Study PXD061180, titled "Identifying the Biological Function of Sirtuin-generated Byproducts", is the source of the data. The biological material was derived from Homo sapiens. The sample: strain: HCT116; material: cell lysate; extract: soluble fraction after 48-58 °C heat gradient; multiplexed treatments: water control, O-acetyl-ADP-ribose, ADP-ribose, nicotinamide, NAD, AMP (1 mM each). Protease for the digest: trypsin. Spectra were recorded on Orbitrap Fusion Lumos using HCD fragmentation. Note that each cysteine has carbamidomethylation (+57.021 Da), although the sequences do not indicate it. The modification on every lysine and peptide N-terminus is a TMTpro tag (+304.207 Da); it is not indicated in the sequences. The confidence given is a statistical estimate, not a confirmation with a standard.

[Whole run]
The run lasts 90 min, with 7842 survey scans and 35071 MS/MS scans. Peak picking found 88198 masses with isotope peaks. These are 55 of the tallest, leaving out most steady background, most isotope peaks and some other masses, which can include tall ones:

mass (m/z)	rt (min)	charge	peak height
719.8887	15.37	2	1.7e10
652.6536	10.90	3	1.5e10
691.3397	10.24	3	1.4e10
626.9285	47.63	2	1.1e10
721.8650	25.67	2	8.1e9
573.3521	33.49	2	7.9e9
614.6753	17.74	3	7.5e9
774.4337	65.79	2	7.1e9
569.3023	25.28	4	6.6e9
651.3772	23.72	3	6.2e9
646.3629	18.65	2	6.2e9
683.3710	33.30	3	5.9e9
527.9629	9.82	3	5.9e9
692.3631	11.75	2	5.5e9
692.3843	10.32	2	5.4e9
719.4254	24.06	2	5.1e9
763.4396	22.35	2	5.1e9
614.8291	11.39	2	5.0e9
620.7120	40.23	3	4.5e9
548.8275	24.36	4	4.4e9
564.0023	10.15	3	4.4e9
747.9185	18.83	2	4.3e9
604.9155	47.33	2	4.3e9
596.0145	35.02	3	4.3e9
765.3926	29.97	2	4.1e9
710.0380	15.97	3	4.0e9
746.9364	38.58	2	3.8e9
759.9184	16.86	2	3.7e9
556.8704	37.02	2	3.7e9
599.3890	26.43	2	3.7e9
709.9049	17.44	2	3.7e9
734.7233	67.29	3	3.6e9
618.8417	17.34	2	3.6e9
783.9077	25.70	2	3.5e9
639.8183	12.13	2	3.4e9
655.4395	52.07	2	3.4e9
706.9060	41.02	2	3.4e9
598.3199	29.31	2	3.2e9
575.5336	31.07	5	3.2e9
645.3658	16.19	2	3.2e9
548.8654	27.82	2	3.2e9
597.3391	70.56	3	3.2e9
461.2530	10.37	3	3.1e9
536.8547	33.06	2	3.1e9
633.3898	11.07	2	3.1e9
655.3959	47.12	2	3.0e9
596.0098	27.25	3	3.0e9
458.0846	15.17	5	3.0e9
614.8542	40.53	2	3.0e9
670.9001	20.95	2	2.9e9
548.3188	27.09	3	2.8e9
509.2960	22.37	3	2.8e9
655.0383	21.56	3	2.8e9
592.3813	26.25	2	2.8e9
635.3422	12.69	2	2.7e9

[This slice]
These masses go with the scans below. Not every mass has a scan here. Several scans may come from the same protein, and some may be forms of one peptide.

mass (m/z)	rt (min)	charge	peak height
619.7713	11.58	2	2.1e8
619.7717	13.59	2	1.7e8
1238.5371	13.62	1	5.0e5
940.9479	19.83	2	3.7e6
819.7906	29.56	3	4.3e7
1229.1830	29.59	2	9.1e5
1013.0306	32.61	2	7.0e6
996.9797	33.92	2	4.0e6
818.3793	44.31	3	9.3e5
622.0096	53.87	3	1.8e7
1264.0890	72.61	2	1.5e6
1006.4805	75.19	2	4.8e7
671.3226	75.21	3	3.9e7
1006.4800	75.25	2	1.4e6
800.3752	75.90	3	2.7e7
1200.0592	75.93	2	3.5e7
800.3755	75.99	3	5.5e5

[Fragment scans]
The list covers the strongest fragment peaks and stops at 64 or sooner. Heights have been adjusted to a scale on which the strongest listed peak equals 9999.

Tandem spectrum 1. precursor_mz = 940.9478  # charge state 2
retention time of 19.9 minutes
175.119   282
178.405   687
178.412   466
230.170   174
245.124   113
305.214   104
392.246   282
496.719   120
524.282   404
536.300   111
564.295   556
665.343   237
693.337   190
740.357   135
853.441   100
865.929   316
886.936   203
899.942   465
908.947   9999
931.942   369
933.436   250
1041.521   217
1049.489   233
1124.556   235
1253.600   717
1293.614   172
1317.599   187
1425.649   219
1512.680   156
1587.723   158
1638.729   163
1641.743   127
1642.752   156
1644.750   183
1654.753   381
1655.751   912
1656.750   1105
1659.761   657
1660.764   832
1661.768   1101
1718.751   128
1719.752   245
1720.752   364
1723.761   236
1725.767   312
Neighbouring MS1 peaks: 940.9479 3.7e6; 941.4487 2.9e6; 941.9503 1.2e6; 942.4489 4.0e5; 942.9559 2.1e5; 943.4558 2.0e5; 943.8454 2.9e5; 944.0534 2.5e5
Fragment ions:
- 175.119: y1
- 524.282: y4
- 740.357: y6
- 853.441: y7
- 1041.521: y9
- 1317.599: y11
- 392.246: b1
- 564.295: b3
- 693.337: b4
- 245.124: y2-NH3
- 1124.556: y10-CH4SO
- 1253.600: y11-CH4SO
- 1425.649: y13-CH4SO
- 1293.614: b10-CH4SO
- 536.300: a3
- 665.343: a4
- 908.947: parent-CH4SO++
- 931.942: parent-H2O++
- 305.214: cleaved tag
Best hit: SGDEM[Oxidation]TSLSEYVSR [probable]

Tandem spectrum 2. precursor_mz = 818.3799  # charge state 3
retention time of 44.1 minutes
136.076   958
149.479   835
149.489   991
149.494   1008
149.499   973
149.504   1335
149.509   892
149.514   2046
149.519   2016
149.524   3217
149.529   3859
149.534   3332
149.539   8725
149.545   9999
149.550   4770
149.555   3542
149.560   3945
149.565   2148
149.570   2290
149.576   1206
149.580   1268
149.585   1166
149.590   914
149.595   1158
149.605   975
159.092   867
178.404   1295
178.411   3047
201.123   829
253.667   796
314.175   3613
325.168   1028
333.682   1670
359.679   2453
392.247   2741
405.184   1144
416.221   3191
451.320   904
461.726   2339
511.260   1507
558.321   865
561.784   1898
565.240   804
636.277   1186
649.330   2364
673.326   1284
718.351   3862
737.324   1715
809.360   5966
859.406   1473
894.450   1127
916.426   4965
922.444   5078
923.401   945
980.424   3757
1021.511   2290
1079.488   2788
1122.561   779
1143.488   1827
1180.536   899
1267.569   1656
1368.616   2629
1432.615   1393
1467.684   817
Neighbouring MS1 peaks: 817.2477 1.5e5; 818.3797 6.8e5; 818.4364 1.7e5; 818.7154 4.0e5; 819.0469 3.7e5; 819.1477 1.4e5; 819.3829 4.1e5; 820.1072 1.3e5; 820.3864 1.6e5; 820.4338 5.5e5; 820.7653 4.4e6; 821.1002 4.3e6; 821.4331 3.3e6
Fragment ions:
- 565.240: y4
- 636.277: y5
- 737.324: y6
- 923.401: y7
- 980.424: y8
- 1143.488: y9
- 1432.615: y12
- 392.247: b1
- 649.330: b3
- 809.360: b4
- 922.444: b5
- 1021.511: b6
- 1122.561: b7
- 673.326: y6-CH4SO
- 859.406: y7-CH4SO
- 916.426: y8-CH4SO
- 1079.488: y9-CH4SO
- 1180.536: y10-CH4SO
- 1267.569: y11-CH4SO
- 1368.616: y12-CH4SO
- 1467.684: y13-CH4SO
- 894.450: a5
- 136.076: immonium Y
- 159.092: immonium W
Best hit: SPCCIVTSTYGWTANM[Oxidation]ER [secure]

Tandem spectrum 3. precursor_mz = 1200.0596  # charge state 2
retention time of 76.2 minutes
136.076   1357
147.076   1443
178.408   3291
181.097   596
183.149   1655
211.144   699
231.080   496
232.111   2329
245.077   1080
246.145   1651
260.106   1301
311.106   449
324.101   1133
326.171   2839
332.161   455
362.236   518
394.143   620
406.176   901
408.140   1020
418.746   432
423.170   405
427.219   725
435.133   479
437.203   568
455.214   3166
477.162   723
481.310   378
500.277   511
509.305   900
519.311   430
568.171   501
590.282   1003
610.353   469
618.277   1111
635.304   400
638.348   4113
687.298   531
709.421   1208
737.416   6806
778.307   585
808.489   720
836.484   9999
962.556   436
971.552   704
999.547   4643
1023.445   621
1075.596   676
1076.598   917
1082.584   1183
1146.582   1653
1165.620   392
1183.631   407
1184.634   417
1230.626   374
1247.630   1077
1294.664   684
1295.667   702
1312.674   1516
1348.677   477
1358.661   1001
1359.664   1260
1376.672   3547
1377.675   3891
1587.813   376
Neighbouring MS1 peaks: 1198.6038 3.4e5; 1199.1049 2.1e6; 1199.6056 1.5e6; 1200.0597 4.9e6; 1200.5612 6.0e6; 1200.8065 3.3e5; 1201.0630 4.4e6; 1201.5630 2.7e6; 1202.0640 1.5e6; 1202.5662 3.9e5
Fragment ions:
- 147.076: y1
- 246.145: y2
- 406.176: y3
- 1023.445: y8
- 362.236: b1
- 509.305: b2
- 638.348: b3
- 737.416: b4
- 836.484: b5
- 999.547: b6
- 1146.582: b7
- 1247.630: b8
- 1376.672: b9
- 1082.584: b7-CH4SO
- 1183.631: b8-CH4SO
- 1312.674: b9-CH4SO
- 1358.661: b9-H2O
- 481.310: a2
- 610.353: a3
- 709.421: a4
- 808.489: a5
- 971.552: a6
- 1348.677: a9
- 183.149: int(PI-CO)
- 211.144: int(PI)
- 232.111: int(CV-CO)
- 245.077: int(DE)
- 260.106: int(CV)
- 311.106: int(YM[Oxidation])
- 324.101: int(YC)
- 326.171: int(PID)
- 408.140: int(DEY)
- 423.170: int(YCV)
- 455.214: int(EPID)
- 568.171: int(DEYC)
- 618.277: int(PIDEY)
- 778.307: int(PIDEYC)
- 136.076: immonium Y
- 1184.634: b8-CH4SO 13C
- 1359.664: b9-H2O 13C
- 1377.675: b9 13C
Best hit: GFEVVYM[Oxidation]TEPIDEYCVQ [secure]

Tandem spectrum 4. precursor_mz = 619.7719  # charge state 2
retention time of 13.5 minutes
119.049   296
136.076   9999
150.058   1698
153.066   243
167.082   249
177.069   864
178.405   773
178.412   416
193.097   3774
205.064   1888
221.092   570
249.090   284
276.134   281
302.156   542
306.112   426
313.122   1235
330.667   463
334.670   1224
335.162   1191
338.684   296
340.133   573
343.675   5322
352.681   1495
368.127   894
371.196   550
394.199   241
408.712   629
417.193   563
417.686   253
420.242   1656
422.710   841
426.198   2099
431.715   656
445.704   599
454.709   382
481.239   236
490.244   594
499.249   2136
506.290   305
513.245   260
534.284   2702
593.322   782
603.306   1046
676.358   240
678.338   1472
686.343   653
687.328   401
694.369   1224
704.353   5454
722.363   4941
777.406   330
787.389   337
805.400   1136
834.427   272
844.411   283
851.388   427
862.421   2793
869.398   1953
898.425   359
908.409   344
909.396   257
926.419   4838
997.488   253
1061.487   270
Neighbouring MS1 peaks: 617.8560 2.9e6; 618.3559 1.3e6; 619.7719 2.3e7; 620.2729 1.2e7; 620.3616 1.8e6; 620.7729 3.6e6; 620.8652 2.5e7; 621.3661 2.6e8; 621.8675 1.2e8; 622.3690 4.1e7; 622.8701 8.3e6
Fragment ions:
- 150.058: y1
- 313.122: y2
- 420.242: b1
- 534.284: b2
- 722.363: b4
- 869.398: b5
- 926.419: b6
- 603.306: b3-H2O
- 704.353: b4-H2O
- 805.400: b5-CH4SO
- 851.388: b5-H2O
- 862.421: b6-CH4SO
- 908.409: b6-H2O
- 909.396: b6-NH3
- 506.290: a2
- 593.322: a3
- 694.369: a4
- 898.425: a6
- 177.069: int(M[Oxidation]G-CO)
- 193.097: int(GY-CO)
- 205.064: int(M[Oxidation]G)
- 221.092: int(GY)
- 249.090: int(TM[Oxidation])
- 306.112: int(TM[Oxidation]G)
- 368.127: int(M[Oxidation]GY)
- 136.076: immonium Y
Best hit: DNSTM[Oxidation]GYM [secure]

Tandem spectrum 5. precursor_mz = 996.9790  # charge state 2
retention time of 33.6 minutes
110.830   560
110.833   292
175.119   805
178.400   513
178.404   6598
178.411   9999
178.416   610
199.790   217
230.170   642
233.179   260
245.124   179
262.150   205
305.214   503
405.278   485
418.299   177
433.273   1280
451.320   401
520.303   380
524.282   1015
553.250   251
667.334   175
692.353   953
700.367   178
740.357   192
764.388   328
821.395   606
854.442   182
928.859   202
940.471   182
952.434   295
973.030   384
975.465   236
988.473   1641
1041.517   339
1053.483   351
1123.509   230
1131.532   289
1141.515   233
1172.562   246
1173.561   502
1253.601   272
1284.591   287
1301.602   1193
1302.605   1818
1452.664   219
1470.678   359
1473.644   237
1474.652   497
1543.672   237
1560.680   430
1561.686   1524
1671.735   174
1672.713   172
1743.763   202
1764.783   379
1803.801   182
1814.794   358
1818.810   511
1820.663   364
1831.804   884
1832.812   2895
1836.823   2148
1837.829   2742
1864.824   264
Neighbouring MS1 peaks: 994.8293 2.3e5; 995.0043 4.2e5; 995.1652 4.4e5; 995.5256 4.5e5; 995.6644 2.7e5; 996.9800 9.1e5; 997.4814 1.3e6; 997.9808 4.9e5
Against scan 1, the neutral mass is about 112.06 Da heavier. Shared peaks include that scan's y1, y4, y6 and y9.
Fragment ions:
- 175.119: y1
- 262.150: y2
- 524.282: y4
- 740.357: y6
- 940.471: y8
- 1041.517: y9
- 1172.562: y10
- 1301.602: y11
- 1473.644: y13
- 1560.680: y14
- 433.273: b1
- 520.303: b2
- 692.353: b4
- 821.395: b5
- 952.434: b6
- 1053.483: b7
- 1253.601: b9
- 245.124: y2-NH3
- 405.278: a1
- 988.473: parent-NH3++
- 305.214: cleaved tag
- 1302.605: y11 13C
Best hit: QSGDEMTSLSEYVSR [secure]

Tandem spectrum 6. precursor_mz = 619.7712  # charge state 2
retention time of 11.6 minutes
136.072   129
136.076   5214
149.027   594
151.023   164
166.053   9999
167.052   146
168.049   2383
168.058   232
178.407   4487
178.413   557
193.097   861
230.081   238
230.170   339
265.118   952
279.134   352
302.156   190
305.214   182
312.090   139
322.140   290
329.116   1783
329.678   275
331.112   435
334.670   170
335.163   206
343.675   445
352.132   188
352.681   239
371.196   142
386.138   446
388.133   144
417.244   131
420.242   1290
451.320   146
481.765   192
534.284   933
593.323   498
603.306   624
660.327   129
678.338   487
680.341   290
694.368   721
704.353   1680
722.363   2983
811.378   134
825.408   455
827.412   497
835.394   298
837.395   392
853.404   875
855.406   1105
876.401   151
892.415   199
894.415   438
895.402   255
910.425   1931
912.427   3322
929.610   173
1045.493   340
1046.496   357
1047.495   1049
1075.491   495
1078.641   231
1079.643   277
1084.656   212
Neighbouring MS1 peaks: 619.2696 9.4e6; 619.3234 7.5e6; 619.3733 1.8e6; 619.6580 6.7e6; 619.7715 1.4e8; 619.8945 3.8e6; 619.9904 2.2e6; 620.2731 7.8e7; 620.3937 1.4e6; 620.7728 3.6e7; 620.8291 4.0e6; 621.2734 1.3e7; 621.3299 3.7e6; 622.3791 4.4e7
Same precursor as scan 4, but 2 min earlier. A modification may sit on another residue here, which would move the fragments between the two sites. Recurring here: that scan's b1, b2 and b4.
Fragment ions:
- 166.053: y1
- 329.116: y2
- 386.138: y3
- 420.242: b1
- 534.284: b2
- 722.363: b4
- 853.404: b5
- 910.425: b6
- 265.118: y2-CH4SO
- 322.140: y3-CH4SO
- 603.306: b3-H2O
- 704.353: b4-H2O
- 835.394: b5-H2O
- 892.415: b6-H2O
- 593.323: a3
- 694.368: a4
- 825.408: a5
- 352.132: int(MGY)
- 136.076: immonium Y
- 305.214: cleaved tag
Best hit: DNSTMGYM[Oxidation] [secure]

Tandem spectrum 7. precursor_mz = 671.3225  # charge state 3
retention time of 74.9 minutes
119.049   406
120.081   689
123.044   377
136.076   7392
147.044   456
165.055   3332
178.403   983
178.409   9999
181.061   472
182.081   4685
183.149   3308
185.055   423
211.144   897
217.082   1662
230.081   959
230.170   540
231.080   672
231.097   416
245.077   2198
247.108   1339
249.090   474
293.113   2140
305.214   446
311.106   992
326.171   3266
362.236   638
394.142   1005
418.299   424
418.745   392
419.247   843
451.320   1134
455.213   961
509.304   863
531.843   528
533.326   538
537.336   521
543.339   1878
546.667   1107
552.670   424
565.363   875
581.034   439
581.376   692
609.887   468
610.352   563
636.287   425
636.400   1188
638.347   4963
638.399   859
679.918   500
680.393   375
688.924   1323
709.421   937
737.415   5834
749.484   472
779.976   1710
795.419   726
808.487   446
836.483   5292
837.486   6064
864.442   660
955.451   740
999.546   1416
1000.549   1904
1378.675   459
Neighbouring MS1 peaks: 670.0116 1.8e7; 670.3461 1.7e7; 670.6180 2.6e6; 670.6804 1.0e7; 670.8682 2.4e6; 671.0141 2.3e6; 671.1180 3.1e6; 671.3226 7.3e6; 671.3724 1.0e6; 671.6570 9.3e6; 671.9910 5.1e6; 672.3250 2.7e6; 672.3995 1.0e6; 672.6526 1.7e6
Against scan 3, the neutral mass is about 387.16 Da lighter. Shared peaks include that scan's b1, b2, b3, b4, b5 and b6. Shifted by that mass: scan 3's y8 to 636.287 (y5 here).
Fragment ions:
- 182.081: y1
- 636.287: y5
- 362.236: b1
- 509.304: b2
- 638.347: b3
- 737.415: b4
- 836.483: b5
- 999.546: b6
- 293.113: y2-H2O
- 610.352: a3
- 709.421: a4
- 808.487: a5
- 326.171: int(PID)
- 455.213: int(EPID)
- 120.081: immonium F
- 136.076: immonium Y
- 305.214: cleaved tag
Best hit: GFEVVYM[Oxidation]TEPIDEY [secure]

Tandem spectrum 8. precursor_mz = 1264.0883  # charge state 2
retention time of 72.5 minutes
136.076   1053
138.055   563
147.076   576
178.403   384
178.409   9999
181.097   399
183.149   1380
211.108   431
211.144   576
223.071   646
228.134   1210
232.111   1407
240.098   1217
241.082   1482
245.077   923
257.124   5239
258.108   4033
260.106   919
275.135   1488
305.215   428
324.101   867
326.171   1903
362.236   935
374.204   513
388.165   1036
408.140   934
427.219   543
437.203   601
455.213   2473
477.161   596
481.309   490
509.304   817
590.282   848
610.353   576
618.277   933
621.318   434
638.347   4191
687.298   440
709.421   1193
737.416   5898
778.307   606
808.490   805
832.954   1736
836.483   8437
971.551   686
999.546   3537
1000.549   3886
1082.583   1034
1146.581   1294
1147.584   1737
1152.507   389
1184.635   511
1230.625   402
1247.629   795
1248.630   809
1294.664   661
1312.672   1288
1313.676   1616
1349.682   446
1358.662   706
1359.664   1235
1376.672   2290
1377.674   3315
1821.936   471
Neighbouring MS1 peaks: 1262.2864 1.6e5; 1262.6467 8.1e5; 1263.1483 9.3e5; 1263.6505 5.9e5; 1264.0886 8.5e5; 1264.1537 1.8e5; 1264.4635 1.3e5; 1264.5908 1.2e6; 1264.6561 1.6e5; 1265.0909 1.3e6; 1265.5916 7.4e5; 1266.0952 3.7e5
Compared with scan 3, the neutral mass is about 128.06 Da heavier. Shared peaks include scan 3's b3, b4, b5, b6, b7, b8, b9 and y1. Shifted by that mass: scan 3's y2 to 374.204 (y3 here).
Fragment ions:
- 147.076: y1
- 275.135: y2
- 374.204: y3
- 362.236: b1
- 509.304: b2
- 638.347: b3
- 737.416: b4
- 836.483: b5
- 999.546: b6
- 1146.581: b7
- 1247.629: b8
- 1376.672: b9
- 257.124: y2-H2O
- 258.108: y2-NH3
- 1082.583: b7-CH4SO
- 1312.672: b9-CH4SO
- 1358.662: b9-H2O
- 481.309: a2
- 610.353: a3
- 709.421: a4
- 808.490: a5
- 971.551: a6
- 326.171: int(PID)
- 388.165: int(CVQ)
- 408.140: int(DEY)
- 455.213: int(EPID)
- 618.277: int(PIDEY)
- 778.307: int(PIDEYC)
- 136.076: immonium Y
- 305.215: cleaved tag
- 1000.549: b6 13C
- 1147.584: b7 13C
- 1248.630: b8 13C
- 1313.676: b9-CH4SO 13C
- 1377.674: b9 13C
Best hit: GFEVVYM[Oxidation]TEPIDEYCVQQ [secure]

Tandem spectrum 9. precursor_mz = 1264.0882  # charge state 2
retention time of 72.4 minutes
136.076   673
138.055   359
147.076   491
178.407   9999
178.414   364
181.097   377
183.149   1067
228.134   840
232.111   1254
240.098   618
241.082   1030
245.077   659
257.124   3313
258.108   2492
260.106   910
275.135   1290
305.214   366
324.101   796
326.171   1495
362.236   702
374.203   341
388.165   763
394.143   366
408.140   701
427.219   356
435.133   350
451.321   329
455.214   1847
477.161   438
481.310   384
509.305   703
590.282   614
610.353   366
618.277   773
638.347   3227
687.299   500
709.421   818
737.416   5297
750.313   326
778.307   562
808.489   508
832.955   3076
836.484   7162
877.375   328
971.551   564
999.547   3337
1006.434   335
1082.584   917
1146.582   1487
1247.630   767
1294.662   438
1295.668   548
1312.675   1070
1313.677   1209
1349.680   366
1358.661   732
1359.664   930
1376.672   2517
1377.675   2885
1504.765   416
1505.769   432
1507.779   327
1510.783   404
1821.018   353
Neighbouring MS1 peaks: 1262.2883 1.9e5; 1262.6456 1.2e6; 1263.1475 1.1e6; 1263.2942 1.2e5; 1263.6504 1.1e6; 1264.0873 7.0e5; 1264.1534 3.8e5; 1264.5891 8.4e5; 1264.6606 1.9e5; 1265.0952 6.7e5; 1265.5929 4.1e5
Same precursor as scan 8 and at about the same time. Recurring here: scan 8's b5, b6, b7, b8, b9, y1, y2 and y3.
Fragment ions:
- 147.076: y1
- 275.135: y2
- 374.203: y3
- 362.236: b1
- 509.305: b2
- 638.347: b3
- 737.416: b4
- 836.484: b5
- 999.547: b6
- 1146.582: b7
- 1247.630: b8
- 1376.672: b9
- 257.124: y2-H2O
- 258.108: y2-NH3
- 1082.584: b7-CH4SO
- 1312.675: b9-CH4SO
- 1358.661: b9-H2O
- 481.310: a2
- 610.353: a3
- 709.421: a4
- 808.489: a5
- 971.551: a6
- 228.134: int(VQ)
- 232.111: int(CV-CO)
- 245.077: int(DE)
- 260.106: int(CV)
- 324.101: int(YC)
- 326.171: int(PID)
- 388.165: int(CVQ)
- 408.140: int(DEY)
- 455.214: int(EPID)
- 618.277: int(PIDEY)
- 778.307: int(PIDEYC)
- 136.076: immonium Y
- 305.214: cleaved tag
- 1313.677: b9-CH4SO 13C
- 1359.664: b9-H2O 13C
- 1377.675: b9 13C
Best hit: GFEVVYM[Oxidation]TEPIDEYCVQQ [secure]

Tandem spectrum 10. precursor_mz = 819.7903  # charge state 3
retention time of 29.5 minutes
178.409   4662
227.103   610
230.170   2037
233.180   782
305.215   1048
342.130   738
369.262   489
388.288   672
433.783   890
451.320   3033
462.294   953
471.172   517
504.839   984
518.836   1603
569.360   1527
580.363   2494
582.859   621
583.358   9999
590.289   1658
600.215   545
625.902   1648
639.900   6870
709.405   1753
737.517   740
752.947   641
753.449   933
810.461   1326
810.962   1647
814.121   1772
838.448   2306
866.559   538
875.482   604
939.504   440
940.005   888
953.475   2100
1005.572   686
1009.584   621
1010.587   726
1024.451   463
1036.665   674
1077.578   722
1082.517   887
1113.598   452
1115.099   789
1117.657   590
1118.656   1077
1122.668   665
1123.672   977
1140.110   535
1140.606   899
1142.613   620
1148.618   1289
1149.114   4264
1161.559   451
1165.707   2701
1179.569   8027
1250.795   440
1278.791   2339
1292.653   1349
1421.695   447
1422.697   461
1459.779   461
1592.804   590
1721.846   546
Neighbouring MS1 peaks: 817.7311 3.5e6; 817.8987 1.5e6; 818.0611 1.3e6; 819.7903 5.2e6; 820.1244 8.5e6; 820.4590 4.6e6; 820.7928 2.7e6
Fragment ions:
- 451.320: y1
- 580.363: y2
- 709.405: y3
- 838.448: y4
- 953.475: y5
- 1082.517: y6
- 1179.569: y7
- 590.289: y7++
- 1292.653: y8
- 1421.695: y9
- 737.517: b1
- 369.262: b1++
- 866.559: b2
- 433.783: b2++
- 462.294: b3++
- 1036.665: b4
- 518.836: b4++
- 1165.707: b5
- 583.358: b5++
- 1278.791: b6
- 639.900: b6++
- 752.947: b8++
- 810.461: b9++
- 939.504: b11++
- 1161.559: y7-H2O
- 1250.795: a6
- 814.121: parent-NH3+++
- 227.103: int(PE)
- 342.130: int(PED)
- 471.172: int(PEDE)
- 600.215: int(PEDEE)
- 305.215: cleaved tag
- 753.449: b8++ 13C
- 810.962: b9++ 13C
- 940.005: b11++ 13C
- 1422.697: y9 13C
Best hit: KEGLELPEDEEEK [secure]

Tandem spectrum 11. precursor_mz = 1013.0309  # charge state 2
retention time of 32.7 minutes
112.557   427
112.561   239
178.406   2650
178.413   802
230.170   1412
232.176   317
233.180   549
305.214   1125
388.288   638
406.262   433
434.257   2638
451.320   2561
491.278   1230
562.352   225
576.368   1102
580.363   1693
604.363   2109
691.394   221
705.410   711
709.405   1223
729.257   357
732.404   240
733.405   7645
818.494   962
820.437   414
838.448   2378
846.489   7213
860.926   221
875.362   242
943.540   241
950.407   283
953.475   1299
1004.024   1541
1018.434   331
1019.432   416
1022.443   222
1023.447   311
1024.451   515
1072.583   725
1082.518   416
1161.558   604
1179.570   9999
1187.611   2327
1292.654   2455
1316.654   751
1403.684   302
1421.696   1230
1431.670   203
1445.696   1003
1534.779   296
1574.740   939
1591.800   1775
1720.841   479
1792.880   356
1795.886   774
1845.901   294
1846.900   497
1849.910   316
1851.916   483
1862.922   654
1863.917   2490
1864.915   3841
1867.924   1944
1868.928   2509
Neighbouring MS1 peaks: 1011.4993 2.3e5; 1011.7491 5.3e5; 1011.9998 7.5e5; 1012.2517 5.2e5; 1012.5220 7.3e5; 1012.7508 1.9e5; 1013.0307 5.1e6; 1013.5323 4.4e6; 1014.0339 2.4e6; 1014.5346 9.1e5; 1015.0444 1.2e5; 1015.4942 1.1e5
Relative to scan 10, the neutral mass is about 432.30 Da lighter. Recurring here: scan 10's y2, y3, y4, y5, y6, y7, y8 and y9. Moved by the same mass: scan 10's b2 to 434.257 (b1 here), b4 to 604.363 (b3 here), b5 to 733.405 (b4 here), b6 to 846.489 (b5 here).
Fragment ions:
- 451.320: y1
- 580.363: y2
- 709.405: y3
- 838.448: y4
- 953.475: y5
- 1082.518: y6
- 1179.570: y7
- 1292.654: y8
- 1421.696: y9
- 1534.779: y10
- 1591.800: y11
- 434.257: b1
- 491.278: b2
- 604.363: b3
- 733.405: b4
- 846.489: b5
- 943.540: b6
- 1072.583: b7
- 1187.611: b8
- 1316.654: b9
- 1445.696: b10
- 1574.740: b11
- 562.352: y2-H2O
- 691.394: y3-H2O
- 820.437: y4-H2O
- 1161.558: y7-H2O
- 1403.684: y9-H2O
- 406.262: a1
- 576.368: a3
- 705.410: a4
- 818.494: a5
- 1004.024: parent-H2O++
- 729.257: int(PEDEEE)
- 305.214: cleaved tag
Best hit: EGLELPEDEEEK [secure]

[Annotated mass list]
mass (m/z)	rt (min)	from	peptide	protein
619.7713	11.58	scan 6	DNSTMGYM[Oxidation]	HSP90AB1 (or a close relative)
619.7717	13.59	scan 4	DNSTM[Oxidation]GYM	HSP90AB1 (or a close relative)
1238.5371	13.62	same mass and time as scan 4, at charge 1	DNSTM[Oxidation]GYM	HSP90AB1 (or a close relative)
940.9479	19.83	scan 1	SGDEM[Oxidation]TSLSEYVSR	HSP90AB1
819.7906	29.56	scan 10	KEGLELPEDEEEK	HSP90AB1 (or a close relative)
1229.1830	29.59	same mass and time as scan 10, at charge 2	KEGLELPEDEEEK	HSP90AB1 (or a close relative)
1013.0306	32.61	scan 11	EGLELPEDEEEK	HSP90AB1 (or a close relative)
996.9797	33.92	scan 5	QSGDEMTSLSEYVSR	HSP90AB1
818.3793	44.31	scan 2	SPCCIVTSTYGWTANM[Oxidation]ER	HSP90AB1 (or a close relative)
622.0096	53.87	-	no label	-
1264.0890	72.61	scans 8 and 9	GFEVVYM[Oxidation]TEPIDEYCVQQ	HSP90AB1 (or a close relative)
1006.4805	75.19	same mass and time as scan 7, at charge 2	GFEVVYM[Oxidation]TEPIDEY	HSP90AB1 (or a close relative)
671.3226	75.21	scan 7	GFEVVYM[Oxidation]TEPIDEY	HSP90AB1 (or a close relative)
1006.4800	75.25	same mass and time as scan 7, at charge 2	GFEVVYM[Oxidation]TEPIDEY	HSP90AB1 (or a close relative)
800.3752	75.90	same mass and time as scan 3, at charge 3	GFEVVYM[Oxidation]TEPIDEYCVQ	HSP90AB1 (or a close relative)
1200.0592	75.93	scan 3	GFEVVYM[Oxidation]TEPIDEYCVQ	HSP90AB1 (or a close relative)
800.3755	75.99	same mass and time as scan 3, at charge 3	GFEVVYM[Oxidation]TEPIDEYCVQ	HSP90AB1 (or a close relative)

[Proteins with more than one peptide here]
- Scans 1, 2, 3, 4, 5, 6, 7, 8, 9, 10 and 11: 9 peptides of Heat shock protein HSP 90-beta (HSP90AB1, P08238). These scans cover residues 461-475, 507-524, 538-550, 587-604 and 613-620 of its 724 residues. 7 of the peptides could also come from a close relative.